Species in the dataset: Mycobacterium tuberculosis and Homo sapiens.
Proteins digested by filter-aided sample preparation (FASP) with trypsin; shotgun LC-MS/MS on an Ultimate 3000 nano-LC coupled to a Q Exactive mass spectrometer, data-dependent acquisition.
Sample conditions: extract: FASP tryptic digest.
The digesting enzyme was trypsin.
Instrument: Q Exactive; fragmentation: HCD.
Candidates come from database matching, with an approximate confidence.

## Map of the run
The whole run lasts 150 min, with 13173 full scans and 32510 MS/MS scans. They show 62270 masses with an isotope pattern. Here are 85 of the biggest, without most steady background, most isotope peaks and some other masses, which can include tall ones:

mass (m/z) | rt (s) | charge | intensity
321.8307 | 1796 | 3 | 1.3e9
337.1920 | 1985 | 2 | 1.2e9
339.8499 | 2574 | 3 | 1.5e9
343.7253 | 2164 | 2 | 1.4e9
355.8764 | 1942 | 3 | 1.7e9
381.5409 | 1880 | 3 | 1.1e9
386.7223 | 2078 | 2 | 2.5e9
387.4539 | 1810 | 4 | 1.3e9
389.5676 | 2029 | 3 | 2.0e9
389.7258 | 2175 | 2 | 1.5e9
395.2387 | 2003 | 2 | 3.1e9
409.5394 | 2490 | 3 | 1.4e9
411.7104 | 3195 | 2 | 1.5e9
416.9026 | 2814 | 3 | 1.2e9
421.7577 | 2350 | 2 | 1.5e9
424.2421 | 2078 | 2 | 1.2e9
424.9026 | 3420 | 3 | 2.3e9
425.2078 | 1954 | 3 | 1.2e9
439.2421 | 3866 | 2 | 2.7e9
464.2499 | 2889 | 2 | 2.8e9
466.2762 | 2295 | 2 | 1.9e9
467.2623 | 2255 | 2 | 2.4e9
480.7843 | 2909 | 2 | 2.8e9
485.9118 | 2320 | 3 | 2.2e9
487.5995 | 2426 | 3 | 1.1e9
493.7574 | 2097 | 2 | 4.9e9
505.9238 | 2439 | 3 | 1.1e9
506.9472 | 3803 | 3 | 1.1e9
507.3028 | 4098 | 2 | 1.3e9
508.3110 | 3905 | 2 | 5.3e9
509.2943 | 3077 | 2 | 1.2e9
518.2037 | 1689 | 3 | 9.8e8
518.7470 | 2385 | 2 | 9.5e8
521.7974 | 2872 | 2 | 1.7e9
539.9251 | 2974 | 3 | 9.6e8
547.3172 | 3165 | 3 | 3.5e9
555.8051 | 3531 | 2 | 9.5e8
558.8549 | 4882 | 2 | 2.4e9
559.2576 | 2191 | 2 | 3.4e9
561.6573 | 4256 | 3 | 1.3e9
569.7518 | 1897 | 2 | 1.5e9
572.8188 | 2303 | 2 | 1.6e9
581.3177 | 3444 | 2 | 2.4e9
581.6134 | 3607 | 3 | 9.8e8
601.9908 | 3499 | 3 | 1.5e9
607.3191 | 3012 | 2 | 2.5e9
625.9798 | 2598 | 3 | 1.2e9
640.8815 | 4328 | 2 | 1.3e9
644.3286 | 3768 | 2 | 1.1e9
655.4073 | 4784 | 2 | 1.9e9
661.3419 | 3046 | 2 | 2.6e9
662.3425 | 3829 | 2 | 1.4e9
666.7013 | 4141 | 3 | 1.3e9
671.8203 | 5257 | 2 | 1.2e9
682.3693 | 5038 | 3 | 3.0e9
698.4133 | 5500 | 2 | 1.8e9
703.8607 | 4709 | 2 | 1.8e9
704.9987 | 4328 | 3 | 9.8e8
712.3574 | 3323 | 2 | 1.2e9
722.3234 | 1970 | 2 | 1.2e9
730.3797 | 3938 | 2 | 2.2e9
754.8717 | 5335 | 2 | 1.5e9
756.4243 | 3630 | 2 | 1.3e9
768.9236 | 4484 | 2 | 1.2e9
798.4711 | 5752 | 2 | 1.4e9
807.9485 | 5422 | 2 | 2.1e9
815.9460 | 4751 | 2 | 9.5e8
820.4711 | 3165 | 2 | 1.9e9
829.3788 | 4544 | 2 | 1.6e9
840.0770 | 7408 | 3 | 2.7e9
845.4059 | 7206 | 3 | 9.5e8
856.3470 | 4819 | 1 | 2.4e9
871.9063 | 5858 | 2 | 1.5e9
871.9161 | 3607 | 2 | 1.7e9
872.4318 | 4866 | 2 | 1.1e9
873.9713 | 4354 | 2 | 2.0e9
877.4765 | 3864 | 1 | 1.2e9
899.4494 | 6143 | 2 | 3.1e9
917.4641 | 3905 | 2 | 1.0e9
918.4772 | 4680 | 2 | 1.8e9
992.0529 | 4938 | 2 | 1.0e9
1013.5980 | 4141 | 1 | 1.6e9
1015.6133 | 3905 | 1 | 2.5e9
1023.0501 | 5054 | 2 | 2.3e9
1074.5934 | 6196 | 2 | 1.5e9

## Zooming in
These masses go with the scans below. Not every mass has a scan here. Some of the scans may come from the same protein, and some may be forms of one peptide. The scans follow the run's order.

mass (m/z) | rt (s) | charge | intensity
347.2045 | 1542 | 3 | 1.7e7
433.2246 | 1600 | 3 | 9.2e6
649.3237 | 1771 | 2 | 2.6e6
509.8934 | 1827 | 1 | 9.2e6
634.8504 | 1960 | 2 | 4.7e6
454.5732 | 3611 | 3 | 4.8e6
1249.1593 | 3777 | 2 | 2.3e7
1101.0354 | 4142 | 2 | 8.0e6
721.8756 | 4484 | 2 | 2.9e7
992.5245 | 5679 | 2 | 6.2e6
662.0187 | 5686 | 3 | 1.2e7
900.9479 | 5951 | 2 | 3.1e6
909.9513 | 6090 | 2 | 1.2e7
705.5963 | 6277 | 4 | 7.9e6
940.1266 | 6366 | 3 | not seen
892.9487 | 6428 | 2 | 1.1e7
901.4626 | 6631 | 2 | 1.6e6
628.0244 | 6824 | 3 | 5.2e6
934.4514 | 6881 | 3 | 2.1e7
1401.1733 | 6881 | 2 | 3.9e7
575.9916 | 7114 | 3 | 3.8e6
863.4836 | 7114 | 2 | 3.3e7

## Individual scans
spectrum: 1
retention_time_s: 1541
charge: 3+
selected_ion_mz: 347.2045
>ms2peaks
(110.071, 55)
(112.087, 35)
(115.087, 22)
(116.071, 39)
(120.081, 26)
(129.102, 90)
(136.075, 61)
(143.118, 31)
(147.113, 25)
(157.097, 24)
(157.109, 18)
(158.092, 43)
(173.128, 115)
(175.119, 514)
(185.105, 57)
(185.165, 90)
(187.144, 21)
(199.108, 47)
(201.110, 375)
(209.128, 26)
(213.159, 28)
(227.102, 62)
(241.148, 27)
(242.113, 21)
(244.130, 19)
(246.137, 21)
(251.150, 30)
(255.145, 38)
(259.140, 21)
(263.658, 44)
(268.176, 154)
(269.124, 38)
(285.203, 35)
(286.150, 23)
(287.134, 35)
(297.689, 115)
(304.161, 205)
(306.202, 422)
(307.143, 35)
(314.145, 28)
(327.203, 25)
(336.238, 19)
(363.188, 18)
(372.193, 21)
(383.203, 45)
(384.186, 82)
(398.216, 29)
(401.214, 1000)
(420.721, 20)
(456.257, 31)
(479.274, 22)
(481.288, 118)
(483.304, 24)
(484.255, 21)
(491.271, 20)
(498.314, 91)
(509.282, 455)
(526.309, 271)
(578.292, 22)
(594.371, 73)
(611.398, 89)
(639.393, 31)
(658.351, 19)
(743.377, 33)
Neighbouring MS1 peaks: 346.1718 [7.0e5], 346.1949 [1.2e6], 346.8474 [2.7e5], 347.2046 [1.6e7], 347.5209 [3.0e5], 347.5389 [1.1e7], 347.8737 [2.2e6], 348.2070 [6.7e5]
Interpretation: KRPSGIPER
Certainty: firm, 99%
Could also be: none close
Ion assignments: 112.09 -> imm(R-NH3), 157.11 -> y1-H2O, 158.09 -> y1-NH3, 175.12 -> y1, 199.11 -> int PE-CO, 201.11 -> y3^2, 227.10 -> int PE, 242.11 -> int PSG, 255.15 -> b5-NH3^2, 263.66 -> b5^2, 268.18 -> b2-NH3, 285.20 -> b2, 286.15 -> y2-H2O, 287.13 -> y2-NH3, 304.16 -> y2, 383.20 -> y3-H2O, 384.19 -> y3-NH3, 398.22 -> int RPSG, 401.21 -> y3, 456.26 -> y8^2, 498.31 -> a5, 509.28 -> b5-NH3, 526.31 -> b5, 611.40 -> a6, 639.39 -> b6, 658.35 -> y6

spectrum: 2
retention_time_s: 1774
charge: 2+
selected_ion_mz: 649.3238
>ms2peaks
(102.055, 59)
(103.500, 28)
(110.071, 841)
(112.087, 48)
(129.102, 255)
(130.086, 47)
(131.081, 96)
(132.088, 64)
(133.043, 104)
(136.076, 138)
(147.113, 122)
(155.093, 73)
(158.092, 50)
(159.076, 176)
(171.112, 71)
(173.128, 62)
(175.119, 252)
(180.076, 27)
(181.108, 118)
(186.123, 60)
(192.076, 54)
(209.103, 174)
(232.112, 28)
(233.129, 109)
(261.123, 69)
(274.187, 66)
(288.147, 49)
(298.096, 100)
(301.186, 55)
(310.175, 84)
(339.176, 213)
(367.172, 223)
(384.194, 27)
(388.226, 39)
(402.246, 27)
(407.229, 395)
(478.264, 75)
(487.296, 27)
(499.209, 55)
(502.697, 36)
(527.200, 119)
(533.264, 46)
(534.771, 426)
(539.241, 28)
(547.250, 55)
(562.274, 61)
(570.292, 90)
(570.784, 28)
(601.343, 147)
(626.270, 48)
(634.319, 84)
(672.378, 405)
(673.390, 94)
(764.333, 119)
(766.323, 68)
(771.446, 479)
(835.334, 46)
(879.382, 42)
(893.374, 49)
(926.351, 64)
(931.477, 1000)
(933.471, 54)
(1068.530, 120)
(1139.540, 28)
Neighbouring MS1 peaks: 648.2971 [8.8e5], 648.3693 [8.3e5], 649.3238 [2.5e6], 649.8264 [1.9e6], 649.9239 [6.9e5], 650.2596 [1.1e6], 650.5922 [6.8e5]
Interpretation: SAAHC[+57.0215]VANVNVR
Certainty: firm, 99%
Could also be: none close
Ion assignments: 110.07 -> imm(H), 112.09 -> imm(R-NH3), 131.08 -> a2, 133.04 -> imm(C(cam)), 158.09 -> y1-NH3, 159.08 -> b2, 171.11 -> int VA, 175.12 -> y1, 181.11 -> int AH-CO, 209.10 -> int AH, 274.19 -> y2, 298.10 -> int HC[+57.0215], 339.18 -> a4, 367.17 -> b4, 388.23 -> y3, 487.30 -> y4, 499.21 -> a5, 527.20 -> b5, 534.77 -> y9^2, 562.27 -> b11^2, 570.29 -> y10^2, 601.34 -> y5, 626.27 -> b6, 672.38 -> y6, 771.45 -> y7, 931.48 -> y8, 1068.53 -> y9

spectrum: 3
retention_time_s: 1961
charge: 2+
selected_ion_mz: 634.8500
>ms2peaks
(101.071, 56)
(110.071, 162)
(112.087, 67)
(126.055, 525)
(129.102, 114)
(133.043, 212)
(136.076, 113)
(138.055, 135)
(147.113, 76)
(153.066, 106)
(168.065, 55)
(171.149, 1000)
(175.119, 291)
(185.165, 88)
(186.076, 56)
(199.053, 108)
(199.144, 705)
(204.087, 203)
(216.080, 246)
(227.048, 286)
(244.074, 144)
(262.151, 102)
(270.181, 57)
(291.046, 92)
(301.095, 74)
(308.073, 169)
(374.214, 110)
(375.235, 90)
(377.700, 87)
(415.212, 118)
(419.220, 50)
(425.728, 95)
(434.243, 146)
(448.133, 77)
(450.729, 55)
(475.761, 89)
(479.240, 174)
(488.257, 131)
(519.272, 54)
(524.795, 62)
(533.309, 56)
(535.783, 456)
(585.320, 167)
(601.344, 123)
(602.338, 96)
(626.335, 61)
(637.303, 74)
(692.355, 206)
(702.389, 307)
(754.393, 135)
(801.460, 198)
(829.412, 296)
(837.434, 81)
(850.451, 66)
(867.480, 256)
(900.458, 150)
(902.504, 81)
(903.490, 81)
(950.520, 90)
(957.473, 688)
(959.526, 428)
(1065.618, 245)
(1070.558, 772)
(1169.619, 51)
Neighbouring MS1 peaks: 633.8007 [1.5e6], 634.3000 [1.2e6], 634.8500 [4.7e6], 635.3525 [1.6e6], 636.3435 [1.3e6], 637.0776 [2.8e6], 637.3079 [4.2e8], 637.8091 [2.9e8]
Interpretation: VVLGAHN[+203.0794]LSR
Certainty: good, 90%
Could also be: none close
Ion assignments: 110.07 -> imm(H), 112.09 -> imm(R-NH3), 171.15 -> a2, 175.12 -> y1, 199.14 -> b2, 262.15 -> y2, 270.18 -> int VLG, 375.24 -> y3, 415.21 -> y5^2, 450.73 -> y6^2, 479.24 -> y7^2, 535.78 -> y8^2, 585.32 -> y9^2, 626.34 -> prec-NH3^2, 692.36 -> y4, 829.41 -> y5, 900.46 -> y6, 957.47 -> y7, 1070.56 -> y8, 1169.62 -> y9

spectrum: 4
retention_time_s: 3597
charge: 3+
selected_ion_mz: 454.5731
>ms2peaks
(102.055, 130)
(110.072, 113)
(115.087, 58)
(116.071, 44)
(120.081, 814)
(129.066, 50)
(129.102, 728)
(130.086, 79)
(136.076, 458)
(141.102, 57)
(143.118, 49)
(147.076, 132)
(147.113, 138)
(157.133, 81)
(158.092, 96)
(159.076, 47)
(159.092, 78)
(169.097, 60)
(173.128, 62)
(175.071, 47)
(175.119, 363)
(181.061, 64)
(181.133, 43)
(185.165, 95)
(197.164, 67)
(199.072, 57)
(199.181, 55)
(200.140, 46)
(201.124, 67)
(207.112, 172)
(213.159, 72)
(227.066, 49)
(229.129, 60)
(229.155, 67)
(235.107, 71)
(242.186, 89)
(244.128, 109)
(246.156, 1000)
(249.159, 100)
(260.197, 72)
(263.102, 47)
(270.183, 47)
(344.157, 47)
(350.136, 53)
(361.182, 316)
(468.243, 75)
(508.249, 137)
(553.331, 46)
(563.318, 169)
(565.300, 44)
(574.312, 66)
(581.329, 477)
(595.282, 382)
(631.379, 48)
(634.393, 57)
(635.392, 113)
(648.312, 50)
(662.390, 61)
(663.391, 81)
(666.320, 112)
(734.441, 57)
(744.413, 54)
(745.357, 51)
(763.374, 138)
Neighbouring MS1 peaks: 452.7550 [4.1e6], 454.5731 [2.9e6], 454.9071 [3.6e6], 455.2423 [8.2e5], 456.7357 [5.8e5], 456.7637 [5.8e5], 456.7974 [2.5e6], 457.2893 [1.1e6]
Interpretation: EDLKLPASFDAR
Certainty: firm, 99%
Could also be: none close
Ion assignments: 102.06 -> a1, 120.08 -> imm(F), 141.10 -> int PA-CO, 158.09 -> y1-NH3, 159.08 -> int AS, 169.10 -> int PA, 175.12 -> y1, 207.11 -> int SF-CO, 227.07 -> b2-H2O, 229.13 -> y2-NH3, 235.11 -> int SF, 242.19 -> int LK, 246.16 -> y2, 263.10 -> int FD, 344.16 -> y3-NH3, 350.14 -> int SFD, 361.18 -> y3, 468.24 -> b4-H2O, 508.25 -> y4, 581.33 -> b5-H2O, 595.28 -> y5, 648.31 -> y6-H2O, 666.32 -> y6, 745.36 -> y7-H2O, 763.37 -> y7

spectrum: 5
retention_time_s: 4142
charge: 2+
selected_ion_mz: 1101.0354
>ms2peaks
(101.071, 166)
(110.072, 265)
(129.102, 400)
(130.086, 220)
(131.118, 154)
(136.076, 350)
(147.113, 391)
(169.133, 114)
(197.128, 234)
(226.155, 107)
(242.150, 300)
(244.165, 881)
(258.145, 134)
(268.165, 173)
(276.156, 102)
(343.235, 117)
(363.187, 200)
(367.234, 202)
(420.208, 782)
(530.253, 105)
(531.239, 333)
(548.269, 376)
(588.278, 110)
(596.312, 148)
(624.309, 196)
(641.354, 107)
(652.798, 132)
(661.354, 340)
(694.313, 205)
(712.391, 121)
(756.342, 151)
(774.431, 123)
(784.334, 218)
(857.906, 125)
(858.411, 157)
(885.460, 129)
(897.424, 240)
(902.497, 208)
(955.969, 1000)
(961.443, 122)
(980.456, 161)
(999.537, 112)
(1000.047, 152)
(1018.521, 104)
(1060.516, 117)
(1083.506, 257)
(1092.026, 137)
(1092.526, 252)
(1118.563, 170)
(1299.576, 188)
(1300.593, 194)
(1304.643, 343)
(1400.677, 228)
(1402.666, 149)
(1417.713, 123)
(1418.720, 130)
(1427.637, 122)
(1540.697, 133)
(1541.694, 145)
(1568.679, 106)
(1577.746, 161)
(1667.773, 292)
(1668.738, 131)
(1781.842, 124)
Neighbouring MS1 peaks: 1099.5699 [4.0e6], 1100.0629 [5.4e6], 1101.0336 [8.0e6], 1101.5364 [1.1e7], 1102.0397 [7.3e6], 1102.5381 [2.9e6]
Interpretation: LQSGTHC[+57.0215]LWTDQLLQGSEK
Certainty: firm, 99%
Could also be: none close
Ion assignments: 101.07 -> imm(Q), 110.07 -> imm(H), 129.10 -> y1-H2O, 130.09 -> y1-NH3, 147.11 -> y1, 242.15 -> b2, 258.15 -> y2-H2O, 276.16 -> y2, 363.19 -> y3, 420.21 -> y4, 530.25 -> y5-H2O, 531.24 -> y5-NH3, 548.27 -> y5, 596.31 -> a6, 624.31 -> b6, 661.35 -> y6, 756.34 -> a7, 774.43 -> y7, 784.33 -> b7, 857.91 -> y14^2, 858.41 -> y14^2+i, 885.46 -> y8-NH3, 897.42 -> b8, 902.50 -> y8, 980.46 -> y17^2, 1083.51 -> b9, 1092.03 -> prec-H2O^2, 1092.53 -> prec-NH3^2, 1118.56 -> y10, 1299.58 -> b11, 1304.64 -> y11, 1417.71 -> y12, 1418.72 -> y12+i, 1427.64 -> b12, 1540.70 -> b13, 1541.69 -> b13+i, 1577.75 -> y13, 1781.84 -> b15

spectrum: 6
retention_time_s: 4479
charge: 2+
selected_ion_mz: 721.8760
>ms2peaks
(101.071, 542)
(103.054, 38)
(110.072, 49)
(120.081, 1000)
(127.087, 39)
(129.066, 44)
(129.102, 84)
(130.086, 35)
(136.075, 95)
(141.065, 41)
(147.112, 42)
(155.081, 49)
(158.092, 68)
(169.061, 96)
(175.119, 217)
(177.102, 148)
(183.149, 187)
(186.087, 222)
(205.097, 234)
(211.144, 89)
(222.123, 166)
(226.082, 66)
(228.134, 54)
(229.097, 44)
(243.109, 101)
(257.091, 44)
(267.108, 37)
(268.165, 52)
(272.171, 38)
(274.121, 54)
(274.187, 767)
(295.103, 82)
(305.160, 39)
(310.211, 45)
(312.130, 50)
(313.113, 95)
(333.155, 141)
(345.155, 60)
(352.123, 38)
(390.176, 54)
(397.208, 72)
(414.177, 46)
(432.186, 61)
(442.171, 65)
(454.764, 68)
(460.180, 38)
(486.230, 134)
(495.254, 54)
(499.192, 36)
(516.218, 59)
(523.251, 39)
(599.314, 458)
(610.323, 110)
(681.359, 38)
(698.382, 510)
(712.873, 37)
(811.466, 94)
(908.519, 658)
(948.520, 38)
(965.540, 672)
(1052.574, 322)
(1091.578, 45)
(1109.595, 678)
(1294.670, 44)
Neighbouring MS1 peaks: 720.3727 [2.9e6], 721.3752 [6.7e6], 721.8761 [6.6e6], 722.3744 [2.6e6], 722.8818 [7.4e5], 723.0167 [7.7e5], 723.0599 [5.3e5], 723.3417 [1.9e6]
Interpretation: no confident match

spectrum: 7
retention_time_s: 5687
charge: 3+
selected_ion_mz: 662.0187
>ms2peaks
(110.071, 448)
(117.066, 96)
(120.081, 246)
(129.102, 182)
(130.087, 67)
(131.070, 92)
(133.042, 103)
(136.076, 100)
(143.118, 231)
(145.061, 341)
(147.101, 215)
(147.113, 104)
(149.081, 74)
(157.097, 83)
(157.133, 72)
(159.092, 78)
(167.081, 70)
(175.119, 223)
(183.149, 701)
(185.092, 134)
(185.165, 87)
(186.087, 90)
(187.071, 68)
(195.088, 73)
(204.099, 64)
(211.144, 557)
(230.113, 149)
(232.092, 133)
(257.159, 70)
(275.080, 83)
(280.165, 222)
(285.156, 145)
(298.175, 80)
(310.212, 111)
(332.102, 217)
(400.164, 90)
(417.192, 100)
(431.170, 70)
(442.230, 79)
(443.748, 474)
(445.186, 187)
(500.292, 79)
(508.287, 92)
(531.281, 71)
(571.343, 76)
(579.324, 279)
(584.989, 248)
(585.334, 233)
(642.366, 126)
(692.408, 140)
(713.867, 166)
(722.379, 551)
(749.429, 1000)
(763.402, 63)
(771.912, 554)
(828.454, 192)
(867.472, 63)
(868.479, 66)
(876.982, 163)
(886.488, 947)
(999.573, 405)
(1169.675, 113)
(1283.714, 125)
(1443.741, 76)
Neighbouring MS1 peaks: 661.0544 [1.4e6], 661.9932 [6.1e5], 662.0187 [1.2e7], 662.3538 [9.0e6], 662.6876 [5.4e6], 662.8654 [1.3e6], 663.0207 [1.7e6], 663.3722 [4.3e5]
Interpretation: SGSPLVC[+57.0215]NGLIHGIASFVR
Certainty: firm, 99%
Could also be: none close
Ion assignments: 110.07 -> imm(H), 117.07 -> a2, 120.08 -> imm(F), 133.04 -> imm(C(cam)), 145.06 -> b2, 157.10 -> int SP-CO, 167.08 -> int SP-H2O, 175.12 -> y1, 183.15 -> int PL-CO, 185.09 -> int SP, 195.09 -> int HG, 204.10 -> a3, 211.14 -> int PL, 232.09 -> b3, 257.16 -> y2-NH3, 275.08 -> int C[+57.0215]N, 280.17 -> int SPL-H2O, 285.16 -> int NGL, 298.18 -> int SPL, 310.21 -> int PLV, 332.10 -> int C[+57.0215]NG, 431.17 -> int VC[+57.0215]NG, 442.23 -> b5, 443.75 -> y8^2, 445.19 -> int C[+57.0215]NGL, 500.29 -> y9^2, 508.29 -> y4, 579.32 -> y5, 584.99 -> y16^3, 642.37 -> y12^2, 692.41 -> y6, 713.87 -> y13-NH3^2, 722.38 -> y13^2, 749.43 -> y7, 763.40 -> y14-NH3^2, 771.91 -> y14^2, 828.45 -> y15^2, 868.48 -> y8-H2O, 876.98 -> y16^2, 886.49 -> y8, 999.57 -> y9, 1169.68 -> y11, 1283.71 -> y12, 1443.74 -> y13

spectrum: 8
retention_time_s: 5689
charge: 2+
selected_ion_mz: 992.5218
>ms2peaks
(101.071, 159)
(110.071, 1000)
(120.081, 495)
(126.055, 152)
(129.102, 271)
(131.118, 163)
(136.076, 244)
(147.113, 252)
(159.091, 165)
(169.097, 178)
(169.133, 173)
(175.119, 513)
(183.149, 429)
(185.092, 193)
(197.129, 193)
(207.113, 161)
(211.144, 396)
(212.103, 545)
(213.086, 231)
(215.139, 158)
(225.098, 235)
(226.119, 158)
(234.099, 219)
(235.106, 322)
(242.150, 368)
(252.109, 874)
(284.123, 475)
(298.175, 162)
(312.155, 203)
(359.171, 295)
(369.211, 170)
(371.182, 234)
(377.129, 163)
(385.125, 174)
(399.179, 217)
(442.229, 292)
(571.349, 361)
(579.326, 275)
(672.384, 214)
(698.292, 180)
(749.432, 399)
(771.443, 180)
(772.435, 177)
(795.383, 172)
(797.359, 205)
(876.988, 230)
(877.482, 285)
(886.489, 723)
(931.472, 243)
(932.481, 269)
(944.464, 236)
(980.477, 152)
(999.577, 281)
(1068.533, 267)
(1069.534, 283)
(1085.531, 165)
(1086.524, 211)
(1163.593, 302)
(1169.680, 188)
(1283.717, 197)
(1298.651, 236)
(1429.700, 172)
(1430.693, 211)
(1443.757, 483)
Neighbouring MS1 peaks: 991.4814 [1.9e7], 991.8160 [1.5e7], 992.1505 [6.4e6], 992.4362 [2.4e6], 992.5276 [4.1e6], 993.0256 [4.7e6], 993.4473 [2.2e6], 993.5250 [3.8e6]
The same neutral mass as scan 7, in a different charge state and at about the same time. The peaks in common include scan 7's y5, y7, y8, y9, y11, y12, y13 and y16^2.
Interpretation: SGSPLVC[+57.0215]NGLIHGIASFVR
Certainty: firm, 99%
Could also be: none close
Ion assignments: 110.07 -> imm(H), 120.08 -> imm(F), 175.12 -> y1, 242.15 -> int GIA, 298.18 -> int SPL, 442.23 -> b5, 579.33 -> y5, 749.43 -> y7, 797.36 -> b8-H2O, 876.99 -> y16^2, 877.48 -> y16^2+i, 886.49 -> y8, 999.58 -> y9, 1169.68 -> y11, 1283.72 -> y12, 1443.76 -> y13

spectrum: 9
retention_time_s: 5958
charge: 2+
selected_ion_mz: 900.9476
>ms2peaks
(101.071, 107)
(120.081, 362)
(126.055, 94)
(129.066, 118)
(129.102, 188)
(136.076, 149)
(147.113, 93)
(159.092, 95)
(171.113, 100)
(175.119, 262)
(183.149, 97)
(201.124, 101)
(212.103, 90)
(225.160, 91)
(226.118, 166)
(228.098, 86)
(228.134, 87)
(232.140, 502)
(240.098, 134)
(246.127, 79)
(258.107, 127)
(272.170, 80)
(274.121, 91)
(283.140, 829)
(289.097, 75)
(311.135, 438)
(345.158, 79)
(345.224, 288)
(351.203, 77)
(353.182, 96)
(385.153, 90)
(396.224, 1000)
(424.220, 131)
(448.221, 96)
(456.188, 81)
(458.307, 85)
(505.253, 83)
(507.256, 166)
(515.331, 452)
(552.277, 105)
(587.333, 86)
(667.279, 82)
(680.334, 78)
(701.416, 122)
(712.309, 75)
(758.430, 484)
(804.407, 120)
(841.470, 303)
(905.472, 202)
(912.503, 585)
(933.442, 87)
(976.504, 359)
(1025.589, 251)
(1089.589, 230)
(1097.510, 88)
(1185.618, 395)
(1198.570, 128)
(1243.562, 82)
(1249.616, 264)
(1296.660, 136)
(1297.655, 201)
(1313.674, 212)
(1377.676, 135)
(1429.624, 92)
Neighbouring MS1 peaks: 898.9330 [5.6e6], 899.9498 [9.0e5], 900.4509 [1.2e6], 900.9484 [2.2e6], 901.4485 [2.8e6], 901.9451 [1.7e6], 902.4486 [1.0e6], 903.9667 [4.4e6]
Interpretation: LGN[-17.0265]GVQC[+57.0215]LAM[+15.9949]GWGLLGR
Certainty: fair, 70%
Could also be: something else, speculative, 30%
Ion assignments: 101.07 -> imm(Q), 159.09 -> imm(W), 171.11 -> b2, 175.12 -> y1, 232.14 -> y2, 311.14 -> int GN[-17.0265]GV, 345.16 -> int C[+57.0215]LA, 345.22 -> y3, 396.22 -> a5, 424.22 -> b5, 458.31 -> y4, 515.33 -> y5, 552.28 -> b6, 701.42 -> y6, 712.31 -> b7, 758.43 -> y7, 841.47 -> y8-CH4SO, 905.47 -> y8, 912.50 -> y9-CH4SO, 976.50 -> y9, 1025.59 -> y10-CH4SO, 1089.59 -> y10, 1185.62 -> y11-CH4SO, 1249.62 -> y11, 1313.67 -> y12-CH4SO, 1377.68 -> y12

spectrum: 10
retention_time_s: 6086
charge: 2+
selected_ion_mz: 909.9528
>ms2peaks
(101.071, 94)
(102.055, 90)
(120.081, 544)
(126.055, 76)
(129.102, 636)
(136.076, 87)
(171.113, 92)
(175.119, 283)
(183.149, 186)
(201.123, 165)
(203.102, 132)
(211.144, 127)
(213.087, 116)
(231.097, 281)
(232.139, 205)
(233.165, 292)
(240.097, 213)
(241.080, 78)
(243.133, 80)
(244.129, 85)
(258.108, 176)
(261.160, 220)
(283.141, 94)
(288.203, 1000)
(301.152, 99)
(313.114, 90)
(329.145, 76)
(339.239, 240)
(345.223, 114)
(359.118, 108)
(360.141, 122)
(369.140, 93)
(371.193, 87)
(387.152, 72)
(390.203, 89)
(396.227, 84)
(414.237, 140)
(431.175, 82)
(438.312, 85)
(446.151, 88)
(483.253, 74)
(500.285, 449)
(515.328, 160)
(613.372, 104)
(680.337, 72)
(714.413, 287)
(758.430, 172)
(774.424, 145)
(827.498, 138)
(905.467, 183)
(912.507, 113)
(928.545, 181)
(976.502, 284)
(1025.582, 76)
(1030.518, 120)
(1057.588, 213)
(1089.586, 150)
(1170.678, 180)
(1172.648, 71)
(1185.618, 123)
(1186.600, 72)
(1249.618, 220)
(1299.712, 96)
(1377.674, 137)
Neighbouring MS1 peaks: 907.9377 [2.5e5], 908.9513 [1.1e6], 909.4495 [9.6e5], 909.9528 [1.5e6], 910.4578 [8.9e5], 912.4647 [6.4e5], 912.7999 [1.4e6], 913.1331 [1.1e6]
Interpretation: LGN[+0.9840]GVQC[+57.0215]LAM[+15.9949]GWGLLGR
Certainty: fair, 80%
Could also be: LGN[+0.9840]GVQC[+57.0215]LAMGW[+15.9949]GLLGR, speculative, 15%
Same sequence; the site is what is uncertain.
Ion assignments for the leading candidate: 101.07 -> imm(Q), 171.11 -> b2, 175.12 -> y1, 232.14 -> y2, 345.22 -> y3, 515.33 -> y5, 758.43 -> y7, 905.47 -> y8, 912.51 -> y9-CH4SO, 976.50 -> y9, 1025.58 -> y10-CH4SO, 1089.59 -> y10, 1185.62 -> y11-CH4SO, 1249.62 -> y11, 1377.67 -> y12

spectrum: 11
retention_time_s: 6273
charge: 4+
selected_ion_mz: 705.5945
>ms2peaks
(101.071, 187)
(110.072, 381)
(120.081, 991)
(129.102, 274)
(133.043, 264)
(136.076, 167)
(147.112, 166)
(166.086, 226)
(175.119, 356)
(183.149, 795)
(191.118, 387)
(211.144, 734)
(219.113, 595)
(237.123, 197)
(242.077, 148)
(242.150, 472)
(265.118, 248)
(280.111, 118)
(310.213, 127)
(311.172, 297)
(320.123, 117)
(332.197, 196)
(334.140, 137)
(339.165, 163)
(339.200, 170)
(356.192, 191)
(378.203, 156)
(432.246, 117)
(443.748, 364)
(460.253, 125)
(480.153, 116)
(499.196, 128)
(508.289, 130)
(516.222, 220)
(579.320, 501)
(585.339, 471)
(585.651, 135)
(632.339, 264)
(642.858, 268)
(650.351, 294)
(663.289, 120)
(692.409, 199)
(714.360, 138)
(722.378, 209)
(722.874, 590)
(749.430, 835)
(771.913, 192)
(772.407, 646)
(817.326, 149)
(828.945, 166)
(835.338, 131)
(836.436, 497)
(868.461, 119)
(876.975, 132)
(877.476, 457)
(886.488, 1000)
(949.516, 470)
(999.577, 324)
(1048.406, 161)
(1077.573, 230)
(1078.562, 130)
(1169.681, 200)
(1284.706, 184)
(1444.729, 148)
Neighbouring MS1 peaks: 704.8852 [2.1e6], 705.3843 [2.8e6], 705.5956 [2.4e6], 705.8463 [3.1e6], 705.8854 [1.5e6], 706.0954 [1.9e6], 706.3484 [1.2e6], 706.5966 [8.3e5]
Compared with scan 7, the neutral mass is about 835.31 Da heavier. Shared peaks include scan 7's y4, y5, y6, y7, y8, y8^2, y9 and y11.
Interpretation: QAGVC[+57.0215]FGDSGSPLVC[+57.0215]N[+0.9840]GLIHGIASFVR
Certainty: firm, 99%
Could also be: none close
Ion assignments: 101.07 -> a1, 110.07 -> imm(H), 120.08 -> imm(F), 133.04 -> imm(C(cam)), 175.12 -> y1, 183.15 -> int PL-CO, 211.14 -> int PL, 242.15 -> int GIA, 310.21 -> int PLV, 320.12 -> int FGD, 339.17 -> b4-NH3, 356.19 -> b4, 443.75 -> y8^2, 480.15 -> int C[+57.0215]FGD, 499.20 -> b5-NH3, 508.29 -> y4, 516.22 -> b5, 579.32 -> y5, 585.34 -> y11^2, 642.86 -> y12^2, 663.29 -> b6, 692.41 -> y6, 714.36 -> y13-NH3^2, 722.87 -> y13^2, 749.43 -> y7, 772.41 -> y14^2, 817.33 -> b8-H2O, 828.95 -> y15^2, 835.34 -> b8, 868.46 -> y16-H2O^2, 877.48 -> y16^2, 886.49 -> y8, 999.58 -> y9, 1048.41 -> b11-H2O, 1169.68 -> y11, 1284.71 -> y12, 1444.73 -> y13

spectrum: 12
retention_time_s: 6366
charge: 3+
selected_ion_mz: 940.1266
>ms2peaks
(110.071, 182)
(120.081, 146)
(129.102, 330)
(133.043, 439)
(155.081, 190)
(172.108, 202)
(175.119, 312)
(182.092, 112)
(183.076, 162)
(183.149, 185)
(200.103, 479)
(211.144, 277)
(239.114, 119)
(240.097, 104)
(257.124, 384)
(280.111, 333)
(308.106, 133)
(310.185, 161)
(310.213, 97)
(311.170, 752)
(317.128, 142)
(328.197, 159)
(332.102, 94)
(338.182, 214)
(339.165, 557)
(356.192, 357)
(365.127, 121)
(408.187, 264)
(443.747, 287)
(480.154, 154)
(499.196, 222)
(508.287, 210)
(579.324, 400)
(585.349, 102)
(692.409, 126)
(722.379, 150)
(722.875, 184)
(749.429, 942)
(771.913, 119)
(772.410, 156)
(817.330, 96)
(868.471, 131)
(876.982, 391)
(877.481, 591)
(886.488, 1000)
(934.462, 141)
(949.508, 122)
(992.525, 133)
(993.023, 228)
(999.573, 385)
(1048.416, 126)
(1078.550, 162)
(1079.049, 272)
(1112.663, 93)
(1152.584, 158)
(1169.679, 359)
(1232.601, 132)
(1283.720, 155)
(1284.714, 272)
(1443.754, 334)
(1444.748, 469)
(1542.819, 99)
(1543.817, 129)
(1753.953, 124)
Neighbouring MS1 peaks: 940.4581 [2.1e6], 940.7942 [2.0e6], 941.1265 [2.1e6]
Relative to scan 11, the neutral mass is about 0.99 Da lighter. The peaks in common include that scan's y4, y5, y6, y7, y8, y8^2, y9 and y11. Shifted by that mass, divided by the ion's charge: that scan's y12 to 1283.72, y13 to 1443.75, y13^2 to 722.38, y14^2 to 771.91, y16^2 to 876.98.
Interpretation: QAGVC[+57.0215]FGDSGSPLVC[+57.0215]NGLIHGIASFVR
Certainty: firm, 99%
Could also be: none close
Ion assignments: 110.07 -> imm(H), 120.08 -> imm(F), 133.04 -> imm(C(cam)), 172.11 -> a2, 175.12 -> y1, 182.09 -> b2-H2O, 183.08 -> b2-NH3, 183.15 -> int PL-CO, 200.10 -> b2, 211.14 -> int PL, 239.11 -> b3-H2O, 240.10 -> b3-NH3, 257.12 -> b3, 280.11 -> int C[+57.0215]F-CO, 308.11 -> int C[+57.0215]F, 310.21 -> int PLV, 317.13 -> int GVC[+57.0215], 328.20 -> a4, 332.10 -> int C[+57.0215]NG, 338.18 -> b4-H2O, 339.17 -> b4-NH3, 356.19 -> b4, 365.13 -> int C[+57.0215]FG, 443.75 -> y8^2, 480.15 -> int C[+57.0215]FGD, 499.20 -> b5-NH3, 508.29 -> y4, 579.32 -> y5, 692.41 -> y6, 722.38 -> y13^2, 722.88 -> y13^2+i, 749.43 -> y7, 771.91 -> y14^2, 772.41 -> y14^2+i, 817.33 -> b8-H2O, 868.47 -> y8-H2O, 876.98 -> y16^2, 877.48 -> y16^2+i, 886.49 -> y8, 934.46 -> prec-NH3^3, 992.53 -> y19^2, 993.02 -> y19^2+i, 999.57 -> y9, 1048.42 -> b11-H2O, 1078.55 -> y21^2, 1079.05 -> y21^2+i, 1112.66 -> y10, 1169.68 -> y11, 1283.72 -> y12, 1443.75 -> y13, 1444.75 -> y13+i, 1542.82 -> y14, 1543.82 -> y14+i

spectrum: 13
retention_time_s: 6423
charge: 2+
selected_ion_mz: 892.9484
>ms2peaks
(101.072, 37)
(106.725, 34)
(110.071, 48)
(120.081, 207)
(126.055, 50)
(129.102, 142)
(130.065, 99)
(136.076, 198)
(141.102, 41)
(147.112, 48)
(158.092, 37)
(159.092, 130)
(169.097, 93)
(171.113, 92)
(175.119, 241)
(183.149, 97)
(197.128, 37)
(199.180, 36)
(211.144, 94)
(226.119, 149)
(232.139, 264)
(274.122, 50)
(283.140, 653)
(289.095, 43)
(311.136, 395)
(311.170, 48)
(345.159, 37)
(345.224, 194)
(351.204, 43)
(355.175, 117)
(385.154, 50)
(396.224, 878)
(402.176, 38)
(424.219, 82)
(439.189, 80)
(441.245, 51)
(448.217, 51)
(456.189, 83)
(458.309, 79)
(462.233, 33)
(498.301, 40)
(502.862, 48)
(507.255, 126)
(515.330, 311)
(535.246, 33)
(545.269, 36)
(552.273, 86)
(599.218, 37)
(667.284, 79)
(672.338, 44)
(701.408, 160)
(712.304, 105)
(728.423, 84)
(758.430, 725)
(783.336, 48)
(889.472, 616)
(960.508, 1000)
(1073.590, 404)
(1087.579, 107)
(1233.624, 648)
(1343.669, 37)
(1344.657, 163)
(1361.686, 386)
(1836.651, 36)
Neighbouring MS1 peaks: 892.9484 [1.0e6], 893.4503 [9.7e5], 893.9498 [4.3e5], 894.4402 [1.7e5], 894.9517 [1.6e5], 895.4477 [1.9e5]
Interpretation: LGN[-17.0265]GVQC[+57.0215]LAMGWGLLGR
Certainty: fair, 70%
Could also be: something else, speculative, 30%
Ion assignments: 101.07 -> imm(Q), 158.09 -> y1-NH3, 159.09 -> imm(W), 171.11 -> b2, 175.12 -> y1, 232.14 -> y2, 274.12 -> int C[+57.0215]L, 289.10 -> int QC[+57.0215], 311.14 -> int GN[-17.0265]GV, 345.16 -> int C[+57.0215]LA, 345.22 -> y3, 396.22 -> a5, 424.22 -> b5, 458.31 -> y4, 498.30 -> y5-NH3, 515.33 -> y5, 535.25 -> b6-NH3, 552.27 -> b6, 701.41 -> y6, 712.30 -> b7, 758.43 -> y7, 889.47 -> y8, 960.51 -> y9, 1073.59 -> y10, 1233.62 -> y11, 1344.66 -> y12-NH3, 1361.69 -> y12

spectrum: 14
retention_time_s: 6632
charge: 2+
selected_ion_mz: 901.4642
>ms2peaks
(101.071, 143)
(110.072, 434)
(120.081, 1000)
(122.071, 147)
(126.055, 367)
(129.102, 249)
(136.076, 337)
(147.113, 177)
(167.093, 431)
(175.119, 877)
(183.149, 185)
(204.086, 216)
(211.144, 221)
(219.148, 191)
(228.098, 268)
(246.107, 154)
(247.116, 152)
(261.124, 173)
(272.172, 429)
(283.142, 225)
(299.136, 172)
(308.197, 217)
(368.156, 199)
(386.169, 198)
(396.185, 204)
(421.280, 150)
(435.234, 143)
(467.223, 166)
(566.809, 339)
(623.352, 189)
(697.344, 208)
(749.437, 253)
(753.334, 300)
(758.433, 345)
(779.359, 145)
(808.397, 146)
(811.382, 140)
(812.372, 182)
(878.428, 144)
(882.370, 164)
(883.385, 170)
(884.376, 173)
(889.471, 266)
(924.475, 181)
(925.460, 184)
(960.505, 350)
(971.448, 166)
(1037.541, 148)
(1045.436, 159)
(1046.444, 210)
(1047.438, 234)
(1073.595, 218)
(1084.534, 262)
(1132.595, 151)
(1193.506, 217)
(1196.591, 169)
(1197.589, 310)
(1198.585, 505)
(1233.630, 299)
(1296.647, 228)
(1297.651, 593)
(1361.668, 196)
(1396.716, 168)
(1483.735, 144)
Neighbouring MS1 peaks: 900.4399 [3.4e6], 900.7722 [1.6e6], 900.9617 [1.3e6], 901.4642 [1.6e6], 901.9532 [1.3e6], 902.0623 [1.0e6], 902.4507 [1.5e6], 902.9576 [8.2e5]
Interpretation: LGNGVQC[+57.0215]LAMGWGLLGR
Certainty: good, 90%
Could also be: none close
Ion assignments: 101.07 -> imm(Q), 175.12 -> y1, 758.43 -> y7, 889.47 -> y8, 960.51 -> y9, 1073.60 -> y10, 1233.63 -> y11, 1361.67 -> y12

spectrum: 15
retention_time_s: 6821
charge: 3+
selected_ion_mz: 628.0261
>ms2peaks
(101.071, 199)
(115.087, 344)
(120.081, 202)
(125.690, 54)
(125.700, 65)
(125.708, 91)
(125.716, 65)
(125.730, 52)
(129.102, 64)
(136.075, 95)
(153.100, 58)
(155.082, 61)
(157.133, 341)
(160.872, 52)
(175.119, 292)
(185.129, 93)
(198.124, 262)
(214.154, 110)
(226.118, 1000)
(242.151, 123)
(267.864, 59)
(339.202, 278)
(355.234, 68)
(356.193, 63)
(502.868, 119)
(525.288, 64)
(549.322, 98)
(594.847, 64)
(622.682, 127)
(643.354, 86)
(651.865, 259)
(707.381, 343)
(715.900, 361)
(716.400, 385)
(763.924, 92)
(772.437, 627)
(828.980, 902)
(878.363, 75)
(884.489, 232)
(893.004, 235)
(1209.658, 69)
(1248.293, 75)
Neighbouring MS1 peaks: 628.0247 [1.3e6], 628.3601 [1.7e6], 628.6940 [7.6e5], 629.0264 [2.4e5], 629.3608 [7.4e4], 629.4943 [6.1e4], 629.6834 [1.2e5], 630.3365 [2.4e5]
Interpretation: PQLLQNINGIIEAFRR
Certainty: firm, 99%
Could also be: none close
Ion assignments: 101.07 -> imm(Q), 120.08 -> imm(F), 175.12 -> y1, 198.12 -> a2, 214.15 -> int QL-CO, 226.12 -> b2, 242.15 -> int QL, 339.20 -> b3, 355.23 -> int QLL, 356.19 -> int LQN, 549.32 -> y4, 594.85 -> y10^2, 643.35 -> y11-NH3^2, 651.87 -> y11^2, 707.38 -> y12-NH3^2, 715.90 -> y12^2, 716.40 -> y12^2+i, 763.92 -> y13-NH3^2, 772.44 -> y13^2, 828.98 -> y14^2, 884.49 -> y15-NH3^2, 893.00 -> y15^2

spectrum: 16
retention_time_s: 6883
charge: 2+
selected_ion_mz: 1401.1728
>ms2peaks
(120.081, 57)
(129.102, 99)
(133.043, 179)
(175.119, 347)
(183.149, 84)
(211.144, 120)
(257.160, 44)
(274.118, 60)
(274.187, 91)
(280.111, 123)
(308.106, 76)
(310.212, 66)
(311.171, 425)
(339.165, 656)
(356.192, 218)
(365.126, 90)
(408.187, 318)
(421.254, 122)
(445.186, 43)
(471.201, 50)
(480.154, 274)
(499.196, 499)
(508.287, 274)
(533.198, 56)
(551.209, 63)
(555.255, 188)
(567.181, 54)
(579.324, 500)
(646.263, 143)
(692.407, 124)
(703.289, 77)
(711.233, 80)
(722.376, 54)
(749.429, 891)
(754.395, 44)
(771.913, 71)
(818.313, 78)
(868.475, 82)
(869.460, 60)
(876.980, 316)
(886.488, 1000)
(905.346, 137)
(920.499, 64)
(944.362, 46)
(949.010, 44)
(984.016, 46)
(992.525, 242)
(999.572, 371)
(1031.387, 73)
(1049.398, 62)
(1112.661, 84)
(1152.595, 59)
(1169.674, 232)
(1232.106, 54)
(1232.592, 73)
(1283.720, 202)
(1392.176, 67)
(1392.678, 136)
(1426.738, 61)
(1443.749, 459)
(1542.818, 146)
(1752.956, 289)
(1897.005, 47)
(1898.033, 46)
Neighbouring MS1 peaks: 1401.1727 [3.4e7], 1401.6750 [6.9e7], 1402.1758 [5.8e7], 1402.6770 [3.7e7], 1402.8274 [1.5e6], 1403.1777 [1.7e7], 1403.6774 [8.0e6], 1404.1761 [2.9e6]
Against scan 12, the neutral mass is about 17.03 Da lighter. Recurring here: scan 12's y11, y12, y13, y13^2, y14, y14^2, y16^2 and y19^2. Shifted by that mass: that scan's b4 to 339.17.
Interpretation: [-17.0265]-QAGVC[+57.0215]FGDSGSPLVC[+57.0215]NGLIHGIASFVR
Certainty: firm, 99%
Could also be: none close
Ion assignments: 120.08 -> imm(F), 133.04 -> imm(C(cam)), 175.12 -> y1, 183.15 -> int PL-CO, 211.14 -> int PL, 257.16 -> y2-NH3, 274.19 -> y2, 280.11 -> int C[+57.0215]F-CO, 308.11 -> int C[+57.0215]F, 310.21 -> int PLV, 311.17 -> a4, 339.17 -> b4, 365.13 -> int C[+57.0215]FG, 421.25 -> y3, 445.19 -> int C[+57.0215]NGL, 471.20 -> a5, 480.15 -> int C[+57.0215]FGD, 499.20 -> b5, 508.29 -> y4, 579.32 -> y5, 646.26 -> b6, 692.41 -> y6, 703.29 -> b7, 722.38 -> y13^2, 749.43 -> y7, 771.91 -> y14^2, 818.31 -> b8, 868.48 -> y8-H2O, 869.46 -> y8-NH3, 876.98 -> y16^2, 886.49 -> y8, 905.35 -> b9, 920.50 -> y17^2, 944.36 -> b10-H2O, 949.01 -> y18^2, 984.02 -> y19-NH3^2, 992.53 -> y19^2, 999.57 -> y9, 1031.39 -> b11-H2O, 1049.40 -> b11, 1112.66 -> y10, 1169.67 -> y11, 1232.11 -> y23^2, 1283.72 -> y12, 1392.18 -> prec-H2O^2, 1392.68 -> prec-H2O^2+i, 1443.75 -> y13, 1542.82 -> y14, 1752.96 -> y16, 1897.01 -> y18

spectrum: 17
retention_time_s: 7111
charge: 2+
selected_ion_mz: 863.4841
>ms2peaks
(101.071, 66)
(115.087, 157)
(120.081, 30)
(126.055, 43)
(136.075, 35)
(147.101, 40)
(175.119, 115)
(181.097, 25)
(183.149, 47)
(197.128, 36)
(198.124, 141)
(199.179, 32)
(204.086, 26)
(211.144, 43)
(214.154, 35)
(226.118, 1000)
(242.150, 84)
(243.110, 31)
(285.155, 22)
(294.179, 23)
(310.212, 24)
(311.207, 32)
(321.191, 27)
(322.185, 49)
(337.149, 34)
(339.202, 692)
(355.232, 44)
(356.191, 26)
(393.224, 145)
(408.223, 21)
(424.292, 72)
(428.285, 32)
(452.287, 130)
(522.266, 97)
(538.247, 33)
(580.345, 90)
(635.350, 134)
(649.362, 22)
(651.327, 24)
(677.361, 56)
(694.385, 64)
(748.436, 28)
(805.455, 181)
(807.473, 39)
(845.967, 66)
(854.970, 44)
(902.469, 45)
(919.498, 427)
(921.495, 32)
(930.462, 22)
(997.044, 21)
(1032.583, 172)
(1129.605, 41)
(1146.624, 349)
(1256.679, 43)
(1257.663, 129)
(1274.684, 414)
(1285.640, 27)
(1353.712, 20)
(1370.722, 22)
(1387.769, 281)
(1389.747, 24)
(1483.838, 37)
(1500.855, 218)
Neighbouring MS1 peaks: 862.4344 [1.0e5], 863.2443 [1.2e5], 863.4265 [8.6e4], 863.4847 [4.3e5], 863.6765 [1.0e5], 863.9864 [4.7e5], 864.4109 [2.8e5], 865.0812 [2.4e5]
Compared with scan 15, this peptide measures about 156.10 Da lighter. Recurring here: that scan's b2, b3 and y1. Moved by the same mass: scan 15's y4 to 393.22 (y3 here).
Interpretation: PQLLQNINGIIEAFR
Certainty: firm, 99%
Could also be: none close
Ion assignments: 101.07 -> imm(Q), 120.08 -> imm(F), 175.12 -> y1, 198.12 -> a2, 214.15 -> int QL-CO, 226.12 -> b2, 242.15 -> int QL, 243.11 -> int QN, 285.16 -> int ING, 311.21 -> a3, 321.19 -> b3-H2O, 322.19 -> y2, 339.20 -> b3, 355.23 -> int QLL, 356.19 -> int LQN, 393.22 -> y3, 424.29 -> a4, 452.29 -> b4, 522.27 -> y4, 580.35 -> b5, 635.35 -> y5, 677.36 -> b6-NH3, 694.39 -> b6, 748.44 -> y6, 805.46 -> y7, 807.47 -> b7, 854.97 -> prec-NH3^2, 902.47 -> y8-NH3, 919.50 -> y8, 1032.58 -> y9, 1129.61 -> y10-NH3, 1146.62 -> y10, 1256.68 -> y11-H2O, 1257.66 -> y11-NH3, 1274.68 -> y11, 1387.77 -> y12, 1500.86 -> y13

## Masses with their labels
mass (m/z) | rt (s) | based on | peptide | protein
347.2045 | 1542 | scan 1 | KRPSGIPER | IGLV3-10 (or a close relative)
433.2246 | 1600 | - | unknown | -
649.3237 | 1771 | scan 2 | SAAHC[+57.0215]VANVNVR | ELANE
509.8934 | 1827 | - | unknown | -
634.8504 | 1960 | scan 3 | VVLGAHN[+203.0794]LSR | ELANE
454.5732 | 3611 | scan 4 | EDLKLPASFDAR | CTSB
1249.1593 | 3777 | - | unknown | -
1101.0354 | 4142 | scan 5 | LQSGTHC[+57.0215]LWTDQLLQGSEK | TIMP1
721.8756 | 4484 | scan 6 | unknown | -
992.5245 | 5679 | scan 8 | SGSPLVC[+57.0215]NGLIHGIASFVR | ELANE
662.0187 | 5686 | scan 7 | SGSPLVC[+57.0215]NGLIHGIASFVR | ELANE
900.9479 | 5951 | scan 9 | LGN[-17.0265]GVQC[+57.0215]LAM[+15.9949]GWGLLGR (uncertain) | ELANE, if the peptide is right
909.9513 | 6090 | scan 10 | LGN[+0.9840]GVQC[+57.0215]LAM[+15.9949]GWGLLGR (site uncertain) | ELANE
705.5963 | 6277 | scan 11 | QAGVC[+57.0215]FGDSGSPLVC[+57.0215]N[+0.9840]GLIHGIASFVR | ELANE
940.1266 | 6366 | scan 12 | QAGVC[+57.0215]FGDSGSPLVC[+57.0215]NGLIHGIASFVR | ELANE
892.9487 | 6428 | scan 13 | LGN[-17.0265]GVQC[+57.0215]LAMGWGLLGR (uncertain) | ELANE, if the peptide is right
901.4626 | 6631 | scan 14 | LGNGVQC[+57.0215]LAMGWGLLGR | ELANE
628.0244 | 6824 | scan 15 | PQLLQNINGIIEAFRR | CRNN
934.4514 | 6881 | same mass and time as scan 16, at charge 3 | [-17.0265]-QAGVC[+57.0215]FGDSGSPLVC[+57.0215]NGLIHGIASFVR | ELANE
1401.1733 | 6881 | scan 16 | [-17.0265]-QAGVC[+57.0215]FGDSGSPLVC[+57.0215]NGLIHGIASFVR | ELANE
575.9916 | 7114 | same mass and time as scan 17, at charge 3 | PQLLQNINGIIEAFR | CRNN
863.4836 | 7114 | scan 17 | PQLLQNINGIIEAFR | CRNN

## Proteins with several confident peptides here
- Scans 2, 3, 7, 8, 10, 11, 12, 14 and 16: 5 peptides of Neutrophil elastase (ELANE, P08246). These scans cover residues 67-78, 82-91, 145-161 and 194-220 of its 267 residues. Scans 9 and 13 may belong here too.
- Scans 15 and 17: 2 peptides of Cornulin (CRNN, Q9UBG3). These scans cover residues 2-17 of its 495 residues.